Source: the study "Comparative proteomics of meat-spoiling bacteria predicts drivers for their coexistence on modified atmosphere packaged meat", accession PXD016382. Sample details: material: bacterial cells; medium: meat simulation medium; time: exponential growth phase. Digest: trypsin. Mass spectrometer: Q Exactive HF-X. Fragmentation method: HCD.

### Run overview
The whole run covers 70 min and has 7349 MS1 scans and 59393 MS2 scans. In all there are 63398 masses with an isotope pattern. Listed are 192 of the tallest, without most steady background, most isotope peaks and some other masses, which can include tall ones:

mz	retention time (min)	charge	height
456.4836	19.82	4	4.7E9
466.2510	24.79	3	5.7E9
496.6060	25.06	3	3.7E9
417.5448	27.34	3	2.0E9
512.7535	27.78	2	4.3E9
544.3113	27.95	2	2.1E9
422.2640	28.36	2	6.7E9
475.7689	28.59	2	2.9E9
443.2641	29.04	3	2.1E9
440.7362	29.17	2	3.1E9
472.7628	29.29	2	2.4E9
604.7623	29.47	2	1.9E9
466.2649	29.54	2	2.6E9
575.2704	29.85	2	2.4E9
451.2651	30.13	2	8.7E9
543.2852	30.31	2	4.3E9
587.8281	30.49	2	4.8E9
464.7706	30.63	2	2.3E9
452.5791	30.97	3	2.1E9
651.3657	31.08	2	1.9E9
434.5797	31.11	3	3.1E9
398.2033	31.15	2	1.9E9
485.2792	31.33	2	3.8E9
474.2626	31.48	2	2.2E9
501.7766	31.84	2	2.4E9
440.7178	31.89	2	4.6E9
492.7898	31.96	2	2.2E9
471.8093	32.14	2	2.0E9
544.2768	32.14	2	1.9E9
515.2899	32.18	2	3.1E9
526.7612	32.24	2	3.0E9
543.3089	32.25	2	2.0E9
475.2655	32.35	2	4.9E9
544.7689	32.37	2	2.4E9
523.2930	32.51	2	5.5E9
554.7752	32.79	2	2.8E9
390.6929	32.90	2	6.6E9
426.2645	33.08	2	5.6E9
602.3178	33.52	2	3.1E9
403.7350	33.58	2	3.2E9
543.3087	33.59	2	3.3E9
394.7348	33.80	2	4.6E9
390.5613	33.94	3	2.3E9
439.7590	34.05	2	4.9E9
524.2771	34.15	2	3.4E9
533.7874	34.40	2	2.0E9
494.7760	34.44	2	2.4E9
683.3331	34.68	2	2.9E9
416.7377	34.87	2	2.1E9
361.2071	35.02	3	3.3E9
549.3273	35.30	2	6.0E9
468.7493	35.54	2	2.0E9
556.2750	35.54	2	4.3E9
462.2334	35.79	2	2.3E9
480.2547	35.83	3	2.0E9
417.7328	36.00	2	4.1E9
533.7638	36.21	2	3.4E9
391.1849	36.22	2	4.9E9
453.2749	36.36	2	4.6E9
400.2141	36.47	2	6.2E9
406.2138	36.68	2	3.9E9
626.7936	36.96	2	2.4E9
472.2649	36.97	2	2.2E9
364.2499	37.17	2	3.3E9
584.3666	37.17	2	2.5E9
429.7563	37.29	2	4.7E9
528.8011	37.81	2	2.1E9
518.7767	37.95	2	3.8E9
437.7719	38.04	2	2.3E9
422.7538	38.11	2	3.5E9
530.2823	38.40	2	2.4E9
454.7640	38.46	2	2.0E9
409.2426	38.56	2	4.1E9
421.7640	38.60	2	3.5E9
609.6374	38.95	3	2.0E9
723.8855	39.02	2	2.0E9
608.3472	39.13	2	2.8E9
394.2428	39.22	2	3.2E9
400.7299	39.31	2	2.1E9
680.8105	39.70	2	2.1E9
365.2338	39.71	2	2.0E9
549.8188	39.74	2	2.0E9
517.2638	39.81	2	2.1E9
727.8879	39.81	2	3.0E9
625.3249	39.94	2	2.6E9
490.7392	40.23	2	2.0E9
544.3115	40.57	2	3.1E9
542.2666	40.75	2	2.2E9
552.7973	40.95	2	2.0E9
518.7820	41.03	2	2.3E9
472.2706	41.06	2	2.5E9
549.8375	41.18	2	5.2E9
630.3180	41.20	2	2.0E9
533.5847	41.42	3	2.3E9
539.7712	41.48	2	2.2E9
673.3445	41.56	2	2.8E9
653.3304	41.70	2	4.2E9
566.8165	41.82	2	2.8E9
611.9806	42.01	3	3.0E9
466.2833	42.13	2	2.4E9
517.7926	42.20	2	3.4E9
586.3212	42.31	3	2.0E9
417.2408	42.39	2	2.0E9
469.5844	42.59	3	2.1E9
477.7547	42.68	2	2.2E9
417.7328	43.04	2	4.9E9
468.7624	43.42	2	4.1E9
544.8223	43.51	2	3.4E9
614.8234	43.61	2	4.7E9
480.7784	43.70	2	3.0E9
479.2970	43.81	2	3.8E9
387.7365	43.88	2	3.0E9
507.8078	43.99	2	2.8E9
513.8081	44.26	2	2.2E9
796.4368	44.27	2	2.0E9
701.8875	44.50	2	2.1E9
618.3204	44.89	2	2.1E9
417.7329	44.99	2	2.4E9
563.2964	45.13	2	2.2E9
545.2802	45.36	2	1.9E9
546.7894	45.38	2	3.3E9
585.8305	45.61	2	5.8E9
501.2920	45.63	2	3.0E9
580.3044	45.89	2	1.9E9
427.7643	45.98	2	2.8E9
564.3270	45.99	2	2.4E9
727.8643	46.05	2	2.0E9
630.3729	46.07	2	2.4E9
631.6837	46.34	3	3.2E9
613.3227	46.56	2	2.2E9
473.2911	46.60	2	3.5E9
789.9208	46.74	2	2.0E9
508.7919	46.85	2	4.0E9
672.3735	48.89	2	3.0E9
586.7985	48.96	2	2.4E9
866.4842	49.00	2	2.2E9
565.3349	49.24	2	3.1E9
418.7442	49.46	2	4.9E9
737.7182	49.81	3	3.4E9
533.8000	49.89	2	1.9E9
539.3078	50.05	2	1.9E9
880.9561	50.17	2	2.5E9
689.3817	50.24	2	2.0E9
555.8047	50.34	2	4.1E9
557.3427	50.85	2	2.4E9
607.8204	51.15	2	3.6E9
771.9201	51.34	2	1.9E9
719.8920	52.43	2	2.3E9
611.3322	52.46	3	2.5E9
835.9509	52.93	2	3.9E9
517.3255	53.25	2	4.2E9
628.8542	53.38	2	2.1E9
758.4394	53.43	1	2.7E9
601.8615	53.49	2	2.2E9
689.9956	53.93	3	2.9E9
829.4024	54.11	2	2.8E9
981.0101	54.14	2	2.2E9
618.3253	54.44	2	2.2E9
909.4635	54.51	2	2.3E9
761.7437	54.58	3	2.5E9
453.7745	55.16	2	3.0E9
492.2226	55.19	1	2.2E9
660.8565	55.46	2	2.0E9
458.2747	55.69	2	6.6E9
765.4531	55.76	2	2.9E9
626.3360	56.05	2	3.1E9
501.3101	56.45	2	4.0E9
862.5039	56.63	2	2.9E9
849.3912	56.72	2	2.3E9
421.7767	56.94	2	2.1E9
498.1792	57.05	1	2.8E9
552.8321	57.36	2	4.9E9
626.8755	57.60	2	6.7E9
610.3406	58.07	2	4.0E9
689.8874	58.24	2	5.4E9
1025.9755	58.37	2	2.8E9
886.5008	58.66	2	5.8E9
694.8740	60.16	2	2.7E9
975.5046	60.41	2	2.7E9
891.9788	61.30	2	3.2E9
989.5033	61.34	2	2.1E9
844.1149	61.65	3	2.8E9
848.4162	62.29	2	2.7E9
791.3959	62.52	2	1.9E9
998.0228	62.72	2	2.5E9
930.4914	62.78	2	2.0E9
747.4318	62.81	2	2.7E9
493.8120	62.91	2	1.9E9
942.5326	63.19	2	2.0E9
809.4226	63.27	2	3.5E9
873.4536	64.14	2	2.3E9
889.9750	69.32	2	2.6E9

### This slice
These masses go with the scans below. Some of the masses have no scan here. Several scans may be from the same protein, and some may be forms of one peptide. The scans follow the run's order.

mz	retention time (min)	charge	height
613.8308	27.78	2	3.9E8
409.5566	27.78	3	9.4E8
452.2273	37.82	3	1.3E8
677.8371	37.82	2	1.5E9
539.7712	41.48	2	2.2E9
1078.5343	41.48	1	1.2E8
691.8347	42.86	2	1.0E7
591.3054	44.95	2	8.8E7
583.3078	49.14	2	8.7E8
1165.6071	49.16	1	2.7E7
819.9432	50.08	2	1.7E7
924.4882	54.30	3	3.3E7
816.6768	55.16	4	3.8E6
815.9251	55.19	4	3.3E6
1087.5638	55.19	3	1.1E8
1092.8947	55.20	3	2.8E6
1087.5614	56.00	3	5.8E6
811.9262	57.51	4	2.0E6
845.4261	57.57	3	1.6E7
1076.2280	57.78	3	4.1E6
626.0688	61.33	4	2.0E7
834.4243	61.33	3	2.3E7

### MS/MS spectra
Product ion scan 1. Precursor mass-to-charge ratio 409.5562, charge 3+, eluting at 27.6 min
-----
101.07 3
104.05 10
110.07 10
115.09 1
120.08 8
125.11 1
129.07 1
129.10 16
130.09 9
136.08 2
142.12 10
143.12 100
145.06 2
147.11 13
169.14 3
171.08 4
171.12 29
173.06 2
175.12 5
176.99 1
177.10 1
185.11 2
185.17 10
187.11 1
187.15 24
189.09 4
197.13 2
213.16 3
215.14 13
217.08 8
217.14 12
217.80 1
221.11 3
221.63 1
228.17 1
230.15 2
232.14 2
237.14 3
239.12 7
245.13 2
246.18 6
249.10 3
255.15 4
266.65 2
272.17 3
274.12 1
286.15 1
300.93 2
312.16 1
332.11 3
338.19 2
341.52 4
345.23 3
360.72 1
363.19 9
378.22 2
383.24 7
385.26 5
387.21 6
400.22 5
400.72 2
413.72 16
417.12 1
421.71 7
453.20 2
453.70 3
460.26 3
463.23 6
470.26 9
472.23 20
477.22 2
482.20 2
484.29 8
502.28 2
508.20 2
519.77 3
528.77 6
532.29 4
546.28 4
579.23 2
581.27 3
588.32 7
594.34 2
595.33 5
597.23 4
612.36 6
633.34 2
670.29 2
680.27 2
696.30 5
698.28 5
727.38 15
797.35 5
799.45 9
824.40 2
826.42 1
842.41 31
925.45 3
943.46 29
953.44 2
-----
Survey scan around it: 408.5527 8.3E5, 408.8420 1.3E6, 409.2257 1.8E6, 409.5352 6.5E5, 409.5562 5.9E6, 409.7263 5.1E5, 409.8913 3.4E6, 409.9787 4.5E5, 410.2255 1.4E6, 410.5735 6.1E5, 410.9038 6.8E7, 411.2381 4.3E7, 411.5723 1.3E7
Peak annotations:
* 101.07 = Q immonium
* 110.07 = H immonium
* 129.10 = y1-H2O
* 130.09 = y1-NH3
* 143.12 = a2
* 147.11 = y1
* 171.12 = b2
* 185.17 = internal VI-CO
* 187.15 = internal IT-CO
* 189.09 = internal TD-CO
* 197.13 = internal IT-H2O
* 213.16 = internal VI
* 215.14 = internal IT
* 217.08 = internal TD
* 221.11 = internal TH-H2O
* 228.17 = y2-H2O
* 237.14 = internal HV
* 239.12 = internal TH
* 246.18 = y2
* 332.11 = internal TDD
* 338.19 = internal THV
* 383.24 = y3
* 421.71 = y7²⁺
* 463.23 = y8-H2O²⁺
* 472.23 = y8²⁺
* 482.20 = internal DQTH
* 484.29 = y4
* 519.77 = y9-H2O²⁺
* 528.77 = y9²⁺
* 594.34 = y5-H2O
* 595.33 = y5-NH3
* 612.36 = y5
* 727.38 = y6
* 824.40 = y7-H2O
* 842.41 = y7
* 925.45 = y8-H2O
* 943.46 = y8
Possible sequences:
#1 AVITDDQTHVK, 99%
From: Aldehyde-alcohol dehydrogenase (adhE, A0A9Q3SXY5)

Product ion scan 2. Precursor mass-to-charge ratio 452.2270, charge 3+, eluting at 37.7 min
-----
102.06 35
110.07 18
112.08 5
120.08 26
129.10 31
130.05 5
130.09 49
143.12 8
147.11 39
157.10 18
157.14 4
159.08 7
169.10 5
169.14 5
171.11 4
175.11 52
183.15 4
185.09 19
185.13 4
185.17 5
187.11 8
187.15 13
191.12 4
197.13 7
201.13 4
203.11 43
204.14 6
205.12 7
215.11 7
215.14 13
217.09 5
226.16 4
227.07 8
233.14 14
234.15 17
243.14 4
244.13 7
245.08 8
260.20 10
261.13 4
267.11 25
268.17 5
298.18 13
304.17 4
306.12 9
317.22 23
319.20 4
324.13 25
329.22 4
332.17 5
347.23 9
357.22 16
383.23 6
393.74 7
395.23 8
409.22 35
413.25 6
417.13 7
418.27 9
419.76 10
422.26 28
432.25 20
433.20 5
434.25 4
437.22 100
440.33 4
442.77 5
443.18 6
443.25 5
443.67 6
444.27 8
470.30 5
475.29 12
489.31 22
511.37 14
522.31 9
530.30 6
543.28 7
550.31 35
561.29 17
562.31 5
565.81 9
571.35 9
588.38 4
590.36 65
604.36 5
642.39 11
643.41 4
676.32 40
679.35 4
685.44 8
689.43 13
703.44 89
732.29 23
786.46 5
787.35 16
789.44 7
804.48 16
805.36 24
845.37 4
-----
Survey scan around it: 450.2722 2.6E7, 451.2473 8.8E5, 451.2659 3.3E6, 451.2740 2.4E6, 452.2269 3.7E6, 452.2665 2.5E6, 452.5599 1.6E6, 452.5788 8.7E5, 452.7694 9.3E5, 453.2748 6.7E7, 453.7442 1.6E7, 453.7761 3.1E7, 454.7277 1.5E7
Peak annotations:
* 102.06 = E immonium
* 110.07 = H immonium
* 129.10 = y1-H2O
* 130.09 = y1-NH3
* 147.11 = y1
* 260.20 = y2
* 267.11 = b2
* 306.12 = b3-H2O
* 317.22 = y3
* 324.13 = b3
* 409.22 = a4
* 417.13 = internal DEDG
* 432.25 = y4
* 437.22 = b4
* 522.31 = a5
* 543.28 = y5-H2O
* 550.31 = b5
* 561.29 = y5
* 676.32 = y6
* 679.35 = b6
* 787.35 = y7-H2O
* 805.36 = y7
Possible sequences:
#1 HEGILEDEDGIK, 99%
From: Aldehyde-alcohol dehydrogenase (adhE, A0A9Q3SXY5)

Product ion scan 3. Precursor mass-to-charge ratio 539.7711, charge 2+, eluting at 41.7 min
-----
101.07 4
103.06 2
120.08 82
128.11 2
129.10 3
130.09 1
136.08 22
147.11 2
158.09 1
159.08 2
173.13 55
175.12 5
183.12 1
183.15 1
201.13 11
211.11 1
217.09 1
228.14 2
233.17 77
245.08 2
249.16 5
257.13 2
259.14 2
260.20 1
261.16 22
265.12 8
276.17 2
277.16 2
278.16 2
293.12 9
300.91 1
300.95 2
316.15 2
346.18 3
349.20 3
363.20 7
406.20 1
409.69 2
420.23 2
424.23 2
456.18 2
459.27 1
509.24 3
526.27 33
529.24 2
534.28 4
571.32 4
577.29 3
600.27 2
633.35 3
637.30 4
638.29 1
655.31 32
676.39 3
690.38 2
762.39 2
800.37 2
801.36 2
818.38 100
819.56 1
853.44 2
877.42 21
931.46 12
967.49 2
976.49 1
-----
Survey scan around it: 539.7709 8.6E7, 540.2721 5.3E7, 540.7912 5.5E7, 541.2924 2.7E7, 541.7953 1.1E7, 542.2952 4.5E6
Peak annotations:
* 120.08 = F immonium
* 136.08 = Y immonium
* 158.09 = y1-NH3
* 175.12 = y1
* 233.17 = a2
* 249.16 = internal LY-CO
* 259.14 = y2-NH3
* 261.16 = b2
* 265.12 = internal YE-CO
* 276.17 = y2
* 277.16 = internal LY
* 293.12 = internal YE
* 346.18 = y3-NH3
* 363.20 = y3
* 406.20 = internal LYE
* 409.69 = y6²⁺
* 424.23 = b3
* 456.18 = internal YEY
* 509.24 = y4-NH3
* 526.27 = y4
* 637.30 = y5-H2O
* 655.31 = y5
* 800.37 = y6-H2O
* 801.36 = y6-NH3
* 818.38 = y6
* 931.46 = y7
Possible sequences:
#1 FLYEYSTR, 99%
From: Aldehyde-alcohol dehydrogenase (adhE, A0A9Q3SXY5)

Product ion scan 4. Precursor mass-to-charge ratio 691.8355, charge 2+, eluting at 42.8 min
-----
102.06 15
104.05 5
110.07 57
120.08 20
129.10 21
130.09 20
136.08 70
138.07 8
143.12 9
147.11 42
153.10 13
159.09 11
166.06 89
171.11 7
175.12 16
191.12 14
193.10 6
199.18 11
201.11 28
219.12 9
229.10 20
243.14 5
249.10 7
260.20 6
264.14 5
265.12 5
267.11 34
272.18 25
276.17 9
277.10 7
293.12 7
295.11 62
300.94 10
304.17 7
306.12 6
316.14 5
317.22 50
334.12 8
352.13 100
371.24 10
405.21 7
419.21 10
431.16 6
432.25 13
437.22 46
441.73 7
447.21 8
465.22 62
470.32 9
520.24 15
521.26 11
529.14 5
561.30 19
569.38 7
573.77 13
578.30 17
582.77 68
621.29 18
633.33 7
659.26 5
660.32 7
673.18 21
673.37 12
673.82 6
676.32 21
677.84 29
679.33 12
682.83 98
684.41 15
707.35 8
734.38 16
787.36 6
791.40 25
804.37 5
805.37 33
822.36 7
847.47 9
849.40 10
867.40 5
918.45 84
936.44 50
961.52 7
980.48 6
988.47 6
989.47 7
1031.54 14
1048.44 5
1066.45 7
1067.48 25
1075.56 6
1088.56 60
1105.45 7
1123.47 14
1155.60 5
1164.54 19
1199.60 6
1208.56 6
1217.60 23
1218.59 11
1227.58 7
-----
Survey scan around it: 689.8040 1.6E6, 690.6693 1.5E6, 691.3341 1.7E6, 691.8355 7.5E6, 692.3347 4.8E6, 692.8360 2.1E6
Compared with scan 2, the neutral mass is about 28.00 Da heavier. The peaks in common include scan 2's y1, y2, y3, y4, y5, y6 and y7. Moved by the same mass: scan 2's b2 to 295.11, b3 to 352.13, b4 to 465.22, b5 to 578.30, b6 to 707.35.
Peak annotations:
* 102.06 = E immonium
* 110.07 = H immonium
* 129.10 = y1-H2O
* 130.09 = y1-NH3
* 138.07 = a1
* 143.12 = internal GI-CO
* 147.11 = y1
* 166.06 = b1
* 171.11 = internal GI
* 243.14 = internal LE
* 260.20 = y2
* 267.11 = a2
* 277.10 = b2-H2O
* 295.11 = b2
* 317.22 = y3
* 334.12 = b3-H2O
* 352.13 = b3
* 432.25 = y4
* 437.22 = a4
* 447.21 = b4-H2O
* 465.22 = b4
* 561.30 = y5
* 578.30 = b5
* 676.32 = y6
* 682.83 = p-H2O²⁺
* 707.35 = b6
* 787.36 = y7-H2O
* 804.37 = b7-H2O
* 805.37 = y7
* 918.45 = y8
* 1031.54 = y9
* 1048.44 = b9-H2O
* 1066.45 = b9
* 1088.56 = y10
* 1105.45 = b10-H2O
* 1123.47 = b10
* 1199.60 = y11-H2O
* 1217.60 = y11
Possible sequences:
#1 (fo)-HEGILEDEDGIK, 90%
From: Aldehyde-alcohol dehydrogenase (adhE, A0A9Q3SXY5)

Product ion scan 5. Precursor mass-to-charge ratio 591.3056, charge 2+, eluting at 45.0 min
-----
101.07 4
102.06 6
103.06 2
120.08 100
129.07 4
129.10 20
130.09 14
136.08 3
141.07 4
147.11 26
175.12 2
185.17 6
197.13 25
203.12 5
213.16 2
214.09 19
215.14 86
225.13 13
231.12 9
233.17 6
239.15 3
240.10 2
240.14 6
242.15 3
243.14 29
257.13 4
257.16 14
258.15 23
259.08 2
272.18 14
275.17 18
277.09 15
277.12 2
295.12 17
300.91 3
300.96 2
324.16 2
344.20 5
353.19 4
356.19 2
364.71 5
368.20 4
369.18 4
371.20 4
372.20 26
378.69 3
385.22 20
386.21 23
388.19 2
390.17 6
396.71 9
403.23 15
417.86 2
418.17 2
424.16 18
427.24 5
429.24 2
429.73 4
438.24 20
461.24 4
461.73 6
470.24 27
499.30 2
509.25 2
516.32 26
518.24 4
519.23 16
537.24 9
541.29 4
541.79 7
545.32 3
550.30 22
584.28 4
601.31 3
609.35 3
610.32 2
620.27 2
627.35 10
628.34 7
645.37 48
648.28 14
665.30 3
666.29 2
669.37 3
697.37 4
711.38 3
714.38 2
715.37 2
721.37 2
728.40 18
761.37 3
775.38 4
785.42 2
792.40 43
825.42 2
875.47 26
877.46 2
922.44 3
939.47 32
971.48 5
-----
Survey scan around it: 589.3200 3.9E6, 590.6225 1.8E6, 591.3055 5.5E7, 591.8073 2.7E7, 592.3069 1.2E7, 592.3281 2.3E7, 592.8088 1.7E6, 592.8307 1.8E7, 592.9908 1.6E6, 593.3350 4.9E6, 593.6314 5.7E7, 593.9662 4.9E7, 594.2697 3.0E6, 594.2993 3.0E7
Peak annotations:
* 101.07 = Q immonium
* 102.06 = a1
* 120.08 = F immonium
* 129.10 = y1-H2O
* 130.09 = y1-NH3
* 147.11 = y1
* 215.14 = a2
* 225.13 = b2-H2O
* 242.15 = internal LQ
* 243.14 = b2
* 257.13 = internal QQ
* 257.16 = y2-H2O
* 258.15 = y2-NH3
* 259.08 = internal M(ox)E-H2O
* 275.17 = y2
* 277.09 = internal M(ox)E
* 295.12 = internal FM(ox)
* 353.19 = internal ELQ-H2O
* 364.71 = y6-CH4SO²⁺
* 371.20 = internal ELQ
* 372.20 = b3-H2O
* 385.22 = y3-H2O
* 386.21 = y3-NH3
* 388.19 = y6-NH3²⁺
* 396.71 = y6²⁺
* 403.23 = y3
* 424.16 = internal FM(ox)E
* 438.24 = y7-CH4SO²⁺
* 461.24 = y7-H2O²⁺
* 461.73 = y7-NH3²⁺
* 470.24 = y7²⁺
* 499.30 = y4-NH3
* 509.25 = a4
* 516.32 = y4
* 518.24 = internal M(ox)ELQ
* 519.23 = b4-H2O
* 537.24 = b4
* 627.35 = y5-H2O
* 628.34 = y5-NH3
* 645.37 = y5
* 648.28 = b5-H2O
* 666.29 = b5
* 715.37 = b6-CH4SO
* 728.40 = y6-CH4SO
* 761.37 = b6-H2O
* 775.38 = y6-NH3
* 792.40 = y6
* 875.47 = y7-CH4SO
* 922.44 = y7-NH3
* 939.47 = y7
Possible sequences:
#1 ELFM(ox)ELQQK, 99%
From: Aldehyde-alcohol dehydrogenase (adhE, A0A9Q3SXY5)

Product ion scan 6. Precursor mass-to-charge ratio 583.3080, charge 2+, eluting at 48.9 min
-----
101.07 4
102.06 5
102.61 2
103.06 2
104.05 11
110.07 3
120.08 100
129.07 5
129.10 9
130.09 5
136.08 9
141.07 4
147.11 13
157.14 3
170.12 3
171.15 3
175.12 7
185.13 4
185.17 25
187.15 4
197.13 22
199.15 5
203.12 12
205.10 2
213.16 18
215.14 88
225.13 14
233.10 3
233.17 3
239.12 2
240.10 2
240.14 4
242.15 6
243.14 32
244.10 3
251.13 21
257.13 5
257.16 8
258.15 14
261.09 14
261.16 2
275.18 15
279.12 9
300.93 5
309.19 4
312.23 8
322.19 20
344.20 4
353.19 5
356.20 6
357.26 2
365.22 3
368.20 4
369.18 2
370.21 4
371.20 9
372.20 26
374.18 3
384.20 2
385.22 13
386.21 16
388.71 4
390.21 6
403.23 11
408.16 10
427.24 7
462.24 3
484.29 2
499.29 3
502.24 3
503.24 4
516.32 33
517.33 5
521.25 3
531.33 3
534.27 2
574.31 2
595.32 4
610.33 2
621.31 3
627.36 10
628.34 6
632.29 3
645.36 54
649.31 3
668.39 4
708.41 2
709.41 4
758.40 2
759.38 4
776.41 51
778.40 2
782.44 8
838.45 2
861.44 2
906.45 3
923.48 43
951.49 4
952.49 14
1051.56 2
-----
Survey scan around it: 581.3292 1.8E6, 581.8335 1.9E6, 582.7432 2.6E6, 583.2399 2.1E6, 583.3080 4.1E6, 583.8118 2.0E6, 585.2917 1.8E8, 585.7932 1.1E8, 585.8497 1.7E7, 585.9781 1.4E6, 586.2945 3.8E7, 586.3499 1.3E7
Relative to scan 5, the neutral mass is about 16.00 Da lighter. Shared peaks include scan 5's b2, y1, y2, y3, y4 and y5. Moved by the same mass, divided by the ion's charge: that scan's b4 to 521.25, y6 to 776.41, y6²⁺ to 388.71, y7 to 923.48, y7²⁺ to 462.24.
Peak annotations:
* 101.07 = Q immonium
* 102.06 = a1
* 104.05 = M immonium
* 120.08 = F immonium
* 129.10 = y1-H2O
* 130.09 = y1-NH3
* 147.11 = y1
* 215.14 = a2
* 225.13 = b2-H2O
* 233.10 = internal ME-CO
* 233.17 = internal LF-CO
* 242.15 = internal LQ
* 243.14 = b2
* 251.13 = internal FM-CO
* 257.13 = internal QQ
* 257.16 = y2-H2O
* 258.15 = y2-NH3
* 261.09 = internal ME
* 261.16 = internal LF
* 275.18 = y2
* 279.12 = internal FM
* 353.19 = internal ELQ-H2O
* 370.21 = internal LQQ
* 371.20 = internal ELQ
* 372.20 = b3-H2O
* 374.18 = internal MEL
* 385.22 = y3-H2O
* 386.21 = y3-NH3
* 388.71 = y6²⁺
* 390.21 = b3
* 403.23 = y3
* 408.16 = internal FME
* 462.24 = y7²⁺
* 499.29 = y4-NH3
* 502.24 = internal MELQ
* 503.24 = b4-H2O
* 516.32 = y4
* 521.25 = b4
* 627.36 = y5-H2O
* 632.29 = b5-H2O
* 645.36 = y5
* 758.40 = y6-H2O
* 759.38 = y6-NH3
* 776.41 = y6
* 906.45 = y7-NH3
* 923.48 = y7
Possible sequences:
#1 ELFMELQQK, 99%
From: Aldehyde-alcohol dehydrogenase (adhE, A0A9Q3SXY5)

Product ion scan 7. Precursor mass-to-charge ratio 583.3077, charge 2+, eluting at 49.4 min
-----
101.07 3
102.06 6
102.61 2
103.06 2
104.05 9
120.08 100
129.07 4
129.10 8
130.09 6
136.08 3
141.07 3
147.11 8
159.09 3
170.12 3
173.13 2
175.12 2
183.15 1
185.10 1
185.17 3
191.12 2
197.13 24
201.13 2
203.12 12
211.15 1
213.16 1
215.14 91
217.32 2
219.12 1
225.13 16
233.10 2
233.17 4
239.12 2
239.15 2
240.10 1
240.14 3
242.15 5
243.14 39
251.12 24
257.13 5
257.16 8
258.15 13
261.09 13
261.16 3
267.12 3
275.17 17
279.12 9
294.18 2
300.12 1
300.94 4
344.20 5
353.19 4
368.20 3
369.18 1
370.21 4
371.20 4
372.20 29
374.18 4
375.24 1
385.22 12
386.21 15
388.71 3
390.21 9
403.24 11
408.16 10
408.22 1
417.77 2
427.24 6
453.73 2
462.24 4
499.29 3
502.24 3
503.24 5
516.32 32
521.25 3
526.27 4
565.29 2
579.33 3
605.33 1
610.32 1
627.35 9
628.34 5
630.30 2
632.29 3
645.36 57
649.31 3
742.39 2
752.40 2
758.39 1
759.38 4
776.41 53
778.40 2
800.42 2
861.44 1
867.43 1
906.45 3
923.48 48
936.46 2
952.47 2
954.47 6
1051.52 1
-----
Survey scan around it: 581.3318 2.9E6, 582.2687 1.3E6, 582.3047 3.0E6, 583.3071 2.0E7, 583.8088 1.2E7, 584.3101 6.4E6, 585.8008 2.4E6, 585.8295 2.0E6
Same precursor as scan 6 and at about the same time. Shared peaks include that scan's y2, y3, y4, y5, y6, y6²⁺, y7 and y7²⁺.
Peak annotations:
* 101.07 = Q immonium
* 102.06 = a1
* 104.05 = M immonium
* 120.08 = F immonium
* 129.10 = y1-H2O
* 130.09 = y1-NH3
* 147.11 = y1
* 215.14 = a2
* 225.13 = b2-H2O
* 233.10 = internal ME-CO
* 233.17 = internal LF-CO
* 242.15 = internal LQ
* 243.14 = b2
* 251.12 = internal FM-CO
* 257.13 = internal QQ
* 257.16 = y2-H2O
* 258.15 = y2-NH3
* 261.09 = internal ME
* 261.16 = internal LF
* 275.17 = y2
* 279.12 = internal FM
* 353.19 = internal ELQ-H2O
* 370.21 = internal LQQ
* 371.20 = internal ELQ
* 372.20 = b3-H2O
* 374.18 = internal MEL
* 385.22 = y3-H2O
* 386.21 = y3-NH3
* 388.71 = y6²⁺
* 390.21 = b3
* 403.24 = y3
* 408.16 = internal FME
* 453.73 = y7-NH3²⁺
* 462.24 = y7²⁺
* 499.29 = y4-NH3
* 502.24 = internal MELQ
* 503.24 = b4-H2O
* 516.32 = y4
* 521.25 = b4
* 627.35 = y5-H2O
* 628.34 = y5-NH3
* 632.29 = b5-H2O
* 645.36 = y5
* 758.39 = y6-H2O
* 759.38 = y6-NH3
* 776.41 = y6
* 906.45 = y7-NH3
* 923.48 = y7
Possible sequences:
#1 ELFMELQQK, 99%
From: Aldehyde-alcohol dehydrogenase (adhE, A0A9Q3SXY5)

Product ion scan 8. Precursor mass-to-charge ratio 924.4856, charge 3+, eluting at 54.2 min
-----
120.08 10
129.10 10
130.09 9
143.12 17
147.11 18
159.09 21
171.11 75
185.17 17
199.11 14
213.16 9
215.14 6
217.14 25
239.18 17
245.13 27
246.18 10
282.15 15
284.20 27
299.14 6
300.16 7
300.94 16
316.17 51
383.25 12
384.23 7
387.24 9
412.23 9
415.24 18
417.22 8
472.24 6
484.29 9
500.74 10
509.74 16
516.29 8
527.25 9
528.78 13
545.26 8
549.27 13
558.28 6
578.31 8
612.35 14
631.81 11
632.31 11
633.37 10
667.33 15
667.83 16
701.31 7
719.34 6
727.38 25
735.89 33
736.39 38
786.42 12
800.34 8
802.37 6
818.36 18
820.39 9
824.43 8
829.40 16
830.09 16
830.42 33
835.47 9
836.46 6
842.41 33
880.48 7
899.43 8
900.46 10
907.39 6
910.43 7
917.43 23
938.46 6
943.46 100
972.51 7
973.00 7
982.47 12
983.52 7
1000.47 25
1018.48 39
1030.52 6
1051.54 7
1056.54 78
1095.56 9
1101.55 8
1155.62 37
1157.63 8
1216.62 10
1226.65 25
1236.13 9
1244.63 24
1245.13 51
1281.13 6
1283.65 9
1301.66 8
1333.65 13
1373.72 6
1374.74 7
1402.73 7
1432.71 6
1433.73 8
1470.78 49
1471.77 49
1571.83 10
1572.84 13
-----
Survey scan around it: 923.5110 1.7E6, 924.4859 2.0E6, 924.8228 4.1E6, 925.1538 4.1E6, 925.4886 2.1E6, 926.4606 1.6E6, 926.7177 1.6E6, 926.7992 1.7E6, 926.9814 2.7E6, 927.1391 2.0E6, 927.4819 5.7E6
Against scan 1, this peptide measures about 1544.79 Da heavier. Recurring here: that scan's y3, y4, y5, y6, y7, y8, y8²⁺ and y9²⁺.
Peak annotations:
* 120.08 = F immonium
* 129.10 = y1-H2O
* 130.09 = y1-NH3
* 143.12 = a2
* 147.11 = y1
* 171.11 = b2
* 185.17 = internal VI-CO
* 199.11 = internal PT
* 213.16 = internal VI
* 215.14 = internal IT
* 217.14 = internal PF-CO
* 245.13 = internal PF
* 246.18 = y2
* 282.15 = internal PTT-H2O
* 284.20 = b3
* 300.16 = internal PTT
* 316.17 = internal PFA
* 383.25 = y3
* 415.24 = internal PFAV
* 417.22 = internal TPFA
* 472.24 = y8²⁺
* 484.29 = y4
* 528.78 = y9²⁺
* 545.26 = internal PTTSGT
* 578.31 = y10²⁺
* 612.35 = y5
* 727.38 = y6
* 735.89 = y13²⁺
* 736.39 = y13²⁺ isotope
* 786.42 = y14²⁺
* 830.09 = y24³⁺
* 830.42 = y24³⁺ isotope
* 842.41 = y7
* 900.46 = y16²⁺
* 943.46 = y8
* 972.51 = b11
* 1051.54 = y20²⁺
* 1056.54 = y9
* 1101.55 = b12
* 1155.62 = y10
* 1226.65 = y11
* 1236.13 = y24-NH3²⁺
* 1244.63 = y24²⁺
* 1245.13 = y24²⁺ isotope
* 1283.65 = b14-H2O
* 1301.66 = b14
* 1373.72 = y12
* 1470.78 = y13
* 1471.77 = y13 isotope
* 1571.83 = y14
* 1572.84 = y14 isotope
Possible sequences:
#1 VAIPTTSGTGSEVTPFAVITDDQTHVK, 99%
From: Aldehyde-alcohol dehydrogenase (adhE, A0A9Q3SXY5)

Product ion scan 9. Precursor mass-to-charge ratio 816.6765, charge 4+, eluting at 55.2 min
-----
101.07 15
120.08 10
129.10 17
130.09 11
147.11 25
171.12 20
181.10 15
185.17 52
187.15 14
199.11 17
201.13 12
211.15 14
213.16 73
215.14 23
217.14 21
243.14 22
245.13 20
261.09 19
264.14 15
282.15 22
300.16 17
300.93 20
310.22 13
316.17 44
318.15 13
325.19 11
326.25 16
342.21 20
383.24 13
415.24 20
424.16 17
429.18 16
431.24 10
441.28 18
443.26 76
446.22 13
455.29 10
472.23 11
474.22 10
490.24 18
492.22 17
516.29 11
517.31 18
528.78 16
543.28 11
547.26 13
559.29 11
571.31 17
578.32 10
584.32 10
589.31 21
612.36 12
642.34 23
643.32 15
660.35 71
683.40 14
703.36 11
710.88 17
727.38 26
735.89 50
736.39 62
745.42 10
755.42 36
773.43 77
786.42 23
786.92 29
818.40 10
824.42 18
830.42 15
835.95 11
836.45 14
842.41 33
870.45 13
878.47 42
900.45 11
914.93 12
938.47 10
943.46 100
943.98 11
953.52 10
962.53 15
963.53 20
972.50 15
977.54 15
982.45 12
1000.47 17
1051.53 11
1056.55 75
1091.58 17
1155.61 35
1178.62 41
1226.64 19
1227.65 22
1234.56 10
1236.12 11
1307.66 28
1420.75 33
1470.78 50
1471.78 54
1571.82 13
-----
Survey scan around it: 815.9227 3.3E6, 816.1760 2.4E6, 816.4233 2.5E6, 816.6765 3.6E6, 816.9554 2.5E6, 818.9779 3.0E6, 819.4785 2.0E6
Peak annotations:
* 101.07 = Q immonium
* 120.08 = F immonium
* 129.10 = y1-H2O
* 130.09 = y1-NH3
* 147.11 = y1
* 187.15 = a2
* 215.14 = b2
* 282.15 = internal PTT-H2O
* 300.16 = internal PTT
* 316.17 = internal PFA
* 318.15 = internal M(ox)VA
* 325.19 = b3-H2O
* 383.24 = y3
* 415.24 = internal PFAV
* 431.24 = internal M(ox)VAI
* 472.23 = y8²⁺
* 490.24 = b4
* 528.78 = y9²⁺
* 571.31 = b5-H2O
* 578.32 = y10²⁺
* 589.31 = b5
* 612.36 = y5
* 642.34 = b6-H2O
* 643.32 = b6-NH3
* 660.35 = b6
* 727.38 = y6
* 735.89 = y13²⁺
* 736.39 = y13²⁺ isotope
* 755.42 = b7-H2O
* 773.43 = b7
* 786.42 = y14²⁺
* 786.92 = y14²⁺ isotope
* 835.95 = y15²⁺
* 836.45 = y15²⁺ isotope
* 842.41 = y7
* 943.46 = y8
* 943.98 = y17²⁺
* 953.52 = b9-H2O
* 972.50 = y18²⁺
* 1051.53 = y20²⁺
* 1056.55 = y9
* 1155.61 = y10
* 1226.64 = y11
* 1227.65 = y11 isotope
* 1236.12 = y24-NH3²⁺
* 1470.78 = y13
* 1471.78 = y13 isotope
* 1571.82 = y14
Possible sequences:
#1 LTQM(ox)VAIPTTSGTGSEVTPFAVITDDQTHVK picked at isotope +3, 99%
From: Aldehyde-alcohol dehydrogenase (adhE, A0A9Q3SXY5)

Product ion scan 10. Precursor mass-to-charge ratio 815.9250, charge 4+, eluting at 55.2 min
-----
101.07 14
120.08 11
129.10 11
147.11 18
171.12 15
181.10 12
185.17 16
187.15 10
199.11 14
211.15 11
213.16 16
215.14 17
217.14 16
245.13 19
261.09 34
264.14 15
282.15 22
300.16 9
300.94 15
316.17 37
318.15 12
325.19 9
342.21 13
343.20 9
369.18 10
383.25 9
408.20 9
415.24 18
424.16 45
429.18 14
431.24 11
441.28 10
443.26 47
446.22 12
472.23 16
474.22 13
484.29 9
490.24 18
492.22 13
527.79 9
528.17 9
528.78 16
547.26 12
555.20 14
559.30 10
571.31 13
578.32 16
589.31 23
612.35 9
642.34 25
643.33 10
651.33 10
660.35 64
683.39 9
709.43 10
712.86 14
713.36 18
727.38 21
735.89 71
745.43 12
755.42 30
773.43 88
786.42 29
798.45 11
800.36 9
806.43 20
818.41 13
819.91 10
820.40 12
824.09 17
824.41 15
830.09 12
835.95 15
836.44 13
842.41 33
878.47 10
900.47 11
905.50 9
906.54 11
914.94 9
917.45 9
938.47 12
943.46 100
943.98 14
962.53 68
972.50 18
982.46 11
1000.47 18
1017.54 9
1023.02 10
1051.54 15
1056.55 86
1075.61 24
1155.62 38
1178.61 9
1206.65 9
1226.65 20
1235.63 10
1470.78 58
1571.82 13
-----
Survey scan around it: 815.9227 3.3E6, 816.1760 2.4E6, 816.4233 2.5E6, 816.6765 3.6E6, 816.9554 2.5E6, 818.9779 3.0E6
Compared with scan 8, this peptide measures about 489.24 Da heavier. Shared peaks include that scan's y11, y13, y13²⁺, y14, y14²⁺, y16²⁺, y20²⁺ and y24³⁺. Shifted by that mass: scan 8's b2 to 660.35 (b6 here), b3 to 773.43 (b7 here).
Peak annotations:
* 101.07 = Q immonium
* 120.08 = F immonium
* 129.10 = y1-H2O
* 147.11 = y1
* 171.12 = internal VA
* 181.10 = internal PT-H2O
* 185.17 = internal VI-CO
* 187.15 = a2
* 199.11 = internal PT
* 211.15 = internal IP
* 213.16 = internal VI
* 215.14 = b2
* 217.14 = internal PF-CO
* 245.13 = internal PF
* 282.15 = internal PTT-H2O
* 300.16 = internal PTT
* 316.17 = internal PFA
* 318.15 = internal M(ox)VA
* 325.19 = b3-H2O
* 343.20 = b3
* 383.25 = y3
* 415.24 = internal PFAV
* 431.24 = internal M(ox)VAI
* 472.23 = y8²⁺
* 484.29 = y4
* 490.24 = b4
* 528.78 = y9²⁺
* 589.31 = b5
* 612.35 = y5
* 642.34 = b6-H2O
* 660.35 = b6
* 709.43 = b7-CH4SO
* 727.38 = y6
* 735.89 = y13²⁺
* 755.42 = b7-H2O
* 773.43 = b7
* 786.42 = y14²⁺
* 830.09 = y24³⁺
* 835.95 = y15²⁺
* 842.41 = y7
* 900.47 = y16²⁺
* 943.46 = y8
* 972.50 = y18²⁺
* 1023.02 = y19²⁺
* 1051.54 = y20²⁺
* 1056.55 = y9
* 1155.62 = y10
* 1226.65 = y11
* 1235.63 = y24-H2O²⁺
* 1470.78 = y13
* 1571.82 = y14
Possible sequences:
#1 LTQM(ox)VAIPTTSGTGSEVTPFAVITDDQTHVK, 99%
From: Aldehyde-alcohol dehydrogenase (adhE, A0A9Q3SXY5)

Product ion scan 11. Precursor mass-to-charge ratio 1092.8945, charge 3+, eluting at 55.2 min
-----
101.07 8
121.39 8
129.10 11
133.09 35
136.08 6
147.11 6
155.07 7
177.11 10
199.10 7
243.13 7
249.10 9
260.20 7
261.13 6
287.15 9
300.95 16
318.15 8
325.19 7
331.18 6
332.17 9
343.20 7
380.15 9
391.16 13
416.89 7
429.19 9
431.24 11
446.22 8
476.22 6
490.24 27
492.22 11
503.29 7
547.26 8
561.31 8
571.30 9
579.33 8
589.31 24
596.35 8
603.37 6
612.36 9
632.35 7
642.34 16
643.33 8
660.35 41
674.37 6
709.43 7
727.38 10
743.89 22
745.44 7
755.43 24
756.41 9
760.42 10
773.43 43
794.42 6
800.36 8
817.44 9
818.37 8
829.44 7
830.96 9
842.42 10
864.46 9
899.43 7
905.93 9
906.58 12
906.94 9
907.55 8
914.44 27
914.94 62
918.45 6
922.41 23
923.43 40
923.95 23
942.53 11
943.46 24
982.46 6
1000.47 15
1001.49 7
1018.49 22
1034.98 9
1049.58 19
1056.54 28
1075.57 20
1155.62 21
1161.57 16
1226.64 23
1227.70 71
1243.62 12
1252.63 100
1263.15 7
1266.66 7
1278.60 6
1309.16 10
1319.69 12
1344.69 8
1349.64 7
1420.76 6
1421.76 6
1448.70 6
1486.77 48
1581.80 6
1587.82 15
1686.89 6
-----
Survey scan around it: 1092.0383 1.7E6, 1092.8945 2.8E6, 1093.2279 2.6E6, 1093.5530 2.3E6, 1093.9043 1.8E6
Relative to scan 10, the neutral mass is about 15.99 Da heavier. Recurring here: scan 10's y1, y5, y6, y7, y8, y9, y10 and y11. Moved by the same mass, divided by the ion's charge: scan 10's y13 to 1486.77, y13²⁺ to 743.89, y14 to 1587.82, y14²⁺ to 794.42.
Peak annotations:
* 101.07 = Q immonium
* 129.10 = y1-H2O
* 147.11 = y1
* 318.15 = internal M(ox)VA
* 325.19 = b3-H2O
* 332.17 = internal P(ox)FA
* 343.20 = b3
* 431.24 = internal M(ox)VAI
* 446.22 = internal QM(ox)VA
* 476.22 = internal TQM(ox)V
* 490.24 = b4
* 561.31 = a5
* 571.30 = b5-H2O
* 589.31 = b5
* 596.35 = b6-CH4SO
* 612.36 = y5
* 632.35 = a6
* 642.34 = b6-H2O
* 643.33 = b6-NH3
* 660.35 = b6
* 709.43 = b7-CH4SO
* 727.38 = y6
* 743.89 = y13²⁺
* 745.44 = a7
* 755.43 = b7-H2O
* 756.41 = b7-NH3
* 773.43 = b7
* 794.42 = y14²⁺
* 842.42 = y7
* 943.46 = y8
* 1056.54 = y9
* 1155.62 = y10
* 1226.64 = y11
* 1243.62 = y24-H2O²⁺
* 1252.63 = y24²⁺
* 1309.16 = y25²⁺
* 1344.69 = y26²⁺
* 1486.77 = y13
* 1587.82 = y14
* 1686.89 = y15
Possible sequences:
#1 LTQM(ox)VAIPTTSGTGSEVTP(ox)FAVITDDQTHVK, 75%
From: Aldehyde-alcohol dehydrogenase (adhE, A0A9Q3SXY5), if the peptide is right

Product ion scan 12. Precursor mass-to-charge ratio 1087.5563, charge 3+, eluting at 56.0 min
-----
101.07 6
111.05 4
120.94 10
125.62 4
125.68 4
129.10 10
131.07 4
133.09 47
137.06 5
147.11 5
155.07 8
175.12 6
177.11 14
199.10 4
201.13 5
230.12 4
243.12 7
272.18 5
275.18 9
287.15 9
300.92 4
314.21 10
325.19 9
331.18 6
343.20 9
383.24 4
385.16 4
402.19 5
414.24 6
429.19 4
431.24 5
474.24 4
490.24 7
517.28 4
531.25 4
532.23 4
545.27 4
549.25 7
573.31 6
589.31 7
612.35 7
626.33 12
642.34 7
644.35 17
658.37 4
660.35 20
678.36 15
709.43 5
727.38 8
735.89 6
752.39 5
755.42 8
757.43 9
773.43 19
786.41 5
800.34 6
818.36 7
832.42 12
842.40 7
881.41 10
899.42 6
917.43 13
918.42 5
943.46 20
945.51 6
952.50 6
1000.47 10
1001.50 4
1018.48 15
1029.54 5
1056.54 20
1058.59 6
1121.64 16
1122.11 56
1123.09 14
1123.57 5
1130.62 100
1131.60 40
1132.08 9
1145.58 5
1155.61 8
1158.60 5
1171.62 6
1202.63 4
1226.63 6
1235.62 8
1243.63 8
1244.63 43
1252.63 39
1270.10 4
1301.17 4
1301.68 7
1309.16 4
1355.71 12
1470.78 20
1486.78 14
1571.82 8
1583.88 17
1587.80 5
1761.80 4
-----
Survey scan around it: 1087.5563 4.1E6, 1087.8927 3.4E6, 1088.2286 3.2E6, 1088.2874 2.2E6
Same neutral mass as scan 10, at another charge. Shared peaks include that scan's y7, y8, y9, y10, y13, y13²⁺, y14 and y14²⁺.
Peak annotations:
* 101.07 = Q immonium
* 129.10 = y1-H2O
* 147.11 = y1
* 314.21 = internal VIT
* 325.19 = b3-H2O
* 343.20 = b3
* 383.24 = y3
* 431.24 = internal M(ox)VAI
* 490.24 = b4
* 589.31 = b5
* 612.35 = y5
* 642.34 = b6-H2O
* 660.35 = b6
* 678.36 = y12-H2O²⁺
* 709.43 = b7-CH4SO
* 727.38 = y6
* 735.89 = y13²⁺
* 755.42 = b7-H2O
* 773.43 = b7
* 786.41 = y14²⁺
* 842.40 = y7
* 943.46 = y8
* 1056.54 = y9
* 1145.58 = y22²⁺
* 1155.61 = y10
* 1235.62 = y24-H2O²⁺
* 1244.63 = y24²⁺
* 1301.17 = y25²⁺
* 1301.68 = y25²⁺ isotope
* 1355.71 = y12-H2O
* 1470.78 = y13
* 1571.82 = y14
Possible sequences:
#1 LTQM(ox)VAIPTTSGTGSEVTPFAVITDDQTHVK, 90%
From: Aldehyde-alcohol dehydrogenase (adhE, A0A9Q3SXY5)

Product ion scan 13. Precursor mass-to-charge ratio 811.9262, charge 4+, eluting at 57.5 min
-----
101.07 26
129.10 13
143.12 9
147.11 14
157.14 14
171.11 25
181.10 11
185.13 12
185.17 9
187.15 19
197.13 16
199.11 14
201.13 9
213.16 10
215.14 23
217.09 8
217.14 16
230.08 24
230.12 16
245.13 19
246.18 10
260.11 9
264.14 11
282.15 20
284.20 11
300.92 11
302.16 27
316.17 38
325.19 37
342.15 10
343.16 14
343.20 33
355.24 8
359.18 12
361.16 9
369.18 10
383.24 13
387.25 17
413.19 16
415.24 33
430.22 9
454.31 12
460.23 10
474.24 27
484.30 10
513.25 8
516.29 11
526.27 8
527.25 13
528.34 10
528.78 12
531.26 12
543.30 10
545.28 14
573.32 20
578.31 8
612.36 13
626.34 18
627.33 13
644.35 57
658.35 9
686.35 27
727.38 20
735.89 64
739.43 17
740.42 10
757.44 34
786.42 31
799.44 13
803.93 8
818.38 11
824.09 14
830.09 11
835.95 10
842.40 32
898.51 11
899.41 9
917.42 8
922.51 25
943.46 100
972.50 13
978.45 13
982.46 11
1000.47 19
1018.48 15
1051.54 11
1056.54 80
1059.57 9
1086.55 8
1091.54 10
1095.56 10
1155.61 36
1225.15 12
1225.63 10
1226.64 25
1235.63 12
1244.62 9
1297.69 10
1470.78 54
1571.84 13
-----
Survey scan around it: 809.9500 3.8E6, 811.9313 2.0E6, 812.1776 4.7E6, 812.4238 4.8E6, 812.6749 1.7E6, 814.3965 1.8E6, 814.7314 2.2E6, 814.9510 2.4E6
Against scan 12, this peptide measures about 15.97 Da lighter. Recurring here: that scan's y8, y9, y10, y13, y13²⁺, y14, y14²⁺ and y24²⁺.
Peak annotations:
* 101.07 = Q immonium
* 129.10 = y1-H2O
* 143.12 = internal VA-CO
* 147.11 = y1
* 157.14 = internal AI-CO
* 171.11 = internal VA
* 181.10 = internal PT-H2O
* 185.13 = internal AI
* 185.17 = internal VI-CO
* 187.15 = a2
* 197.13 = b2-H2O
* 199.11 = internal PT
* 201.13 = internal VT
* 213.16 = internal VI
* 215.14 = b2
* 217.09 = internal SE
* 217.14 = internal PF-CO
* 230.12 = internal TQ
* 245.13 = internal PF
* 246.18 = y2
* 260.11 = internal QM
* 284.20 = internal VAI
* 302.16 = internal MVA
* 316.17 = internal PFA
* 325.19 = b3-H2O
* 343.20 = b3
* 359.18 = internal QMV
* 361.16 = internal TQM
* 383.24 = y3
* 415.24 = internal MVAI
* 430.22 = internal QMVA
* 460.23 = internal TQMV
* 474.24 = b4
* 484.30 = y4
* 528.78 = y9²⁺
* 573.32 = b5
* 578.31 = y10²⁺
* 612.36 = y5
* 626.34 = b6-H2O
* 627.33 = b6-NH3
* 644.35 = b6
* 727.38 = y6
* 735.89 = y13²⁺
* 739.43 = b7-H2O
* 740.42 = b7-NH3
* 757.44 = b7
* 786.42 = y14²⁺
* 830.09 = y24³⁺
* 835.95 = y15²⁺
* 842.40 = y7
* 943.46 = y8
* 972.50 = y18²⁺
* 1051.54 = y20²⁺
* 1056.54 = y9
* 1086.55 = y21-NH3²⁺
* 1155.61 = y10
* 1226.64 = y11
* 1235.63 = y24-H2O²⁺
* 1244.62 = y24²⁺
* 1470.78 = y13
* 1571.84 = y14
Possible sequences:
#1 LTQMVAIPTTSGTGSEVTPFAVITDDQTHVK, 99%
From: Aldehyde-alcohol dehydrogenase (adhE, A0A9Q3SXY5)

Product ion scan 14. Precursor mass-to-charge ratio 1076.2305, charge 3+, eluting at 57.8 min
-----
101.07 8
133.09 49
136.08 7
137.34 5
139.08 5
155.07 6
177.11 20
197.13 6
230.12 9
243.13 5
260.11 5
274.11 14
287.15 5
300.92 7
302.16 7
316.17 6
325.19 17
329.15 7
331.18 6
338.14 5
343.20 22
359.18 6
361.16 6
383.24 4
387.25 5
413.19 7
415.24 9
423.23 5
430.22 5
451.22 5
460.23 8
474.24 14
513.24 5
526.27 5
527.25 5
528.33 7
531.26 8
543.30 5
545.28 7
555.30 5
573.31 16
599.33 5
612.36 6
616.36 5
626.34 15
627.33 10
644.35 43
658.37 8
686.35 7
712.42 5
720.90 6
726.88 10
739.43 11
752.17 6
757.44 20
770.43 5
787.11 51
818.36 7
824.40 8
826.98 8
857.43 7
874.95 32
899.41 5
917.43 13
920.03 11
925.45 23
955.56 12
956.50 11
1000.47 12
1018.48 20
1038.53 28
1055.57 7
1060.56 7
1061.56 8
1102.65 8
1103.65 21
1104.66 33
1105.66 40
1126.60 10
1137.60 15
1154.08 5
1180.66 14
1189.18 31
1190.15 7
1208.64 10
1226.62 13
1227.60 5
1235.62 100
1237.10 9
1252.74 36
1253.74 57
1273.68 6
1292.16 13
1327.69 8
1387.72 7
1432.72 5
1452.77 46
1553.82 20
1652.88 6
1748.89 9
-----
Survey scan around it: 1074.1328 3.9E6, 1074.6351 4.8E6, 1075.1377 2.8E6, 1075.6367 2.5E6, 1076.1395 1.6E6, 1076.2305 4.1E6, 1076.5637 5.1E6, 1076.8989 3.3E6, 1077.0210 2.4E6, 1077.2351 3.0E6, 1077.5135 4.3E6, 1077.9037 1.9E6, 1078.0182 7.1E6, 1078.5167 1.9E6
Peak annotations:
* 101.07 = Q immonium
* 197.13 = b2-H2O
* 274.11 = internal GSE
* 302.16 = internal MVA
* 316.17 = internal PFA
* 325.19 = b3-H2O
* 343.20 = b3
* 359.18 = internal QMV
* 361.16 = internal TQM
* 383.24 = y3
* 415.24 = internal MVAI
* 430.22 = internal QMVA
* 460.23 = internal TQMV
* 474.24 = b4
* 528.33 = internal PFAVI
* 555.30 = b5-H2O
* 573.31 = b5
* 612.36 = y5
* 626.34 = b6-H2O
* 627.33 = b6-NH3
* 644.35 = b6
* 726.88 = y13²⁺
* 739.43 = b7-H2O
* 757.44 = b7
* 824.40 = y7
* 925.45 = y8
* 1038.53 = y9
* 1126.60 = b11-NH3
* 1137.60 = y10
* 1208.64 = y11
* 1226.62 = y24-H2O²⁺
* 1235.62 = y24²⁺
* 1292.16 = y25²⁺
* 1327.69 = y26²⁺
* 1452.77 = y13
* 1553.82 = y14
* 1652.88 = y15
Possible sequences:
#1 LTQMVAIPTTSGTGSEVTPFAVITD(-h2o)DQTHVK, 40%
#2 LTQMVAIPTTSGTGSEVTPFAVITDD(-h2o)QTHVK, 40%
#3 LTQMVAIPTTSGTGSEVTPFAVIT(-h2o)DDQTHVK, 10%
From: Aldehyde-alcohol dehydrogenase (adhE, A0A9Q3SXY5)

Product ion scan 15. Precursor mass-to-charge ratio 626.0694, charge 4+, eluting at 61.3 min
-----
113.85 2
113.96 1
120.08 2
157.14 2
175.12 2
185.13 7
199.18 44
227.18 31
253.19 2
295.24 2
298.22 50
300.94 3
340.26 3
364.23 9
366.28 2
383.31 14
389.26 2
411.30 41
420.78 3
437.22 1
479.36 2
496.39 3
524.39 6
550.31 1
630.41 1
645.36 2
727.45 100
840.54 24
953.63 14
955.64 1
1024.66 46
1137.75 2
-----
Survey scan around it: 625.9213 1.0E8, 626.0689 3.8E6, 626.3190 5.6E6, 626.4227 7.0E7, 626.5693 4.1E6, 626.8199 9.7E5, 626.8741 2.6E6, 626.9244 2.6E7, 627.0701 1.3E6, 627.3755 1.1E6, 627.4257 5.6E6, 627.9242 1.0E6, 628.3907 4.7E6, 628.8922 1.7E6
Peak annotations:
* 120.08 = F immonium
* 437.22 = b4
* 550.31 = b5
* 645.36 = y5
Possible sequences:
#1 HEGILEDEDGIKELFMELQQK, 60%
From: Aldehyde-alcohol dehydrogenase (adhE, A0A9Q3SXY5), if the peptide is right

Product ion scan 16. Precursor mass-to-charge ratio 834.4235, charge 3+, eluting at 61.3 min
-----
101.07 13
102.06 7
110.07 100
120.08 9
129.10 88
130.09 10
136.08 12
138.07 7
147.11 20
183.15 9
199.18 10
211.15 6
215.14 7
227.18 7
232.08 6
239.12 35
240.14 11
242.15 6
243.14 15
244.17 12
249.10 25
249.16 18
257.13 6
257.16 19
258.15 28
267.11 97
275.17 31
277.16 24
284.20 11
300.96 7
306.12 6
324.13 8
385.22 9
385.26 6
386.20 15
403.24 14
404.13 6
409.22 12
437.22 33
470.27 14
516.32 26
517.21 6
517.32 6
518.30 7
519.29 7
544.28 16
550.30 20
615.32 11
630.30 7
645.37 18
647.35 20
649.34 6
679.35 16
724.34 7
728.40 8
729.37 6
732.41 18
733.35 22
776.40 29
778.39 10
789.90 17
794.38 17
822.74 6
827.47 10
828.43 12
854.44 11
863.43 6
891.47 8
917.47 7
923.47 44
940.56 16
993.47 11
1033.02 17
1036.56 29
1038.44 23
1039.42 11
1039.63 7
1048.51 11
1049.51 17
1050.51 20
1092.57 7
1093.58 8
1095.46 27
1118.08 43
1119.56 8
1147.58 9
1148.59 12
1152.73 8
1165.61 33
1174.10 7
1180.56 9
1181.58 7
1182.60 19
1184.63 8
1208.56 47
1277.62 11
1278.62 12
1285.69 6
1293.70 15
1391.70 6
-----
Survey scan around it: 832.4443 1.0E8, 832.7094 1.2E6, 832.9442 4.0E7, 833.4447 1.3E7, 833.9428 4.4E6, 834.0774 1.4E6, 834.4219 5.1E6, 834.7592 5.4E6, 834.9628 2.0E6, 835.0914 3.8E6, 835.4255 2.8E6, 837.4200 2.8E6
Relative to scan 2, the neutral mass is about 1146.59 Da heavier. The peaks in common include that scan's b2, b4, b5, b6 and y1.
Peak annotations:
* 101.07 = Q immonium
* 102.06 = E immonium
* 110.07 = H immonium
* 120.08 = F immonium
* 129.10 = y1-H2O
* 130.09 = y1-NH3
* 147.11 = y1
* 199.18 = internal IL-CO
* 215.14 = internal LE-CO
* 227.18 = internal IL
* 239.12 = a2
* 242.15 = internal LQ
* 243.14 = internal LE
* 249.10 = b2-H2O
* 257.13 = internal QQ
* 257.16 = y2-H2O
* 258.15 = y2-NH3
* 267.11 = b2
* 275.17 = y2
* 284.20 = internal GIL
* 306.12 = b3-H2O
* 385.22 = y3-H2O
* 386.20 = y3-NH3
* 403.24 = y3
* 409.22 = a4
* 437.22 = b4
* 516.32 = y4
* 518.30 = internal KELF
* 550.30 = b5
* 645.37 = y5
* 647.35 = y10²⁺
* 679.35 = b6
* 724.34 = b13-H2O²⁺
* 732.41 = y12²⁺
* 733.35 = b13²⁺
* 776.40 = y6
* 789.90 = b14²⁺
* 794.38 = b7
* 828.43 = p-H2O³⁺
* 854.44 = y14²⁺
* 863.43 = b15²⁺
* 923.47 = y7
* 993.47 = b17²⁺
* 1033.02 = y17²⁺
* 1036.56 = y8
* 1038.44 = b9
* 1095.46 = b10
* 1118.08 = y19²⁺
* 1147.58 = y9-H2O
* 1148.59 = y9-NH3
* 1165.61 = y9
* 1174.10 = y20-NH3²⁺
* 1180.56 = a11
* 1182.60 = y20²⁺
* 1208.56 = b11
* 1293.70 = y10
Possible sequences:
#1 HEGILEDEDGIKELFMELQQK, 99%
From: Aldehyde-alcohol dehydrogenase (adhE, A0A9Q3SXY5)

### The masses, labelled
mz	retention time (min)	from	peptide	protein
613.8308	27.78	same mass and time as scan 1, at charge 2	AVITDDQTHVK	adhE
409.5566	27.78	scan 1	AVITDDQTHVK	adhE
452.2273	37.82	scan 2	HEGILEDEDGIK	adhE
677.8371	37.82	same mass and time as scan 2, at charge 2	HEGILEDEDGIK	adhE
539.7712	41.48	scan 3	FLYEYSTR	adhE
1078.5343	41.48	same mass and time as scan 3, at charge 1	FLYEYSTR	adhE
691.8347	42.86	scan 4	(fo)-HEGILEDEDGIK	adhE
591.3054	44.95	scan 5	ELFM(ox)ELQQK	adhE
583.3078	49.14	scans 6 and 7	ELFMELQQK	adhE
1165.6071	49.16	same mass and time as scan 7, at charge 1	ELFMELQQK	adhE
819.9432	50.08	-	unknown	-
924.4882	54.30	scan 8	VAIPTTSGTGSEVTPFAVITDDQTHVK	adhE
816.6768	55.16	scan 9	LTQM(ox)VAIPTTSGTGSEVTPFAVITDDQTHVK picked at isotope +3	adhE
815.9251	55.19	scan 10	LTQM(ox)VAIPTTSGTGSEVTPFAVITDDQTHVK	adhE
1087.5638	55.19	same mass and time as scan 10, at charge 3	LTQM(ox)VAIPTTSGTGSEVTPFAVITDDQTHVK	adhE
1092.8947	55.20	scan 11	LTQM(ox)VAIPTTSGTGSEVTP(ox)FAVITDDQTHVK (uncertain)	adhE, if the peptide is right
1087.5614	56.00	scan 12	LTQM(ox)VAIPTTSGTGSEVTPFAVITDDQTHVK	adhE
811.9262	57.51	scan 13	LTQMVAIPTTSGTGSEVTPFAVITDDQTHVK	adhE
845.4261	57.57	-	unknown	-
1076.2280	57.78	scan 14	LTQMVAIPTTSGTGSEVTPFAVITD(-h2o)DQTHVK (site uncertain)	adhE
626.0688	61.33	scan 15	HEGILEDEDGIKELFMELQQK (uncertain)	adhE, if the peptide is right
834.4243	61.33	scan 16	HEGILEDEDGIKELFMELQQK	adhE

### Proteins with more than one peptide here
- Scans 1, 2, 3, 4, 5, 6, 7, 8, 9, 10, 12, 13, 14 and 16: 7 peptides of Aldehyde-alcohol dehydrogenase (adhE, A0A9Q3SXY5). These scans cover residues 580-608 and 624-654 of its 900 residues. Scans 11 and 15 may belong here too.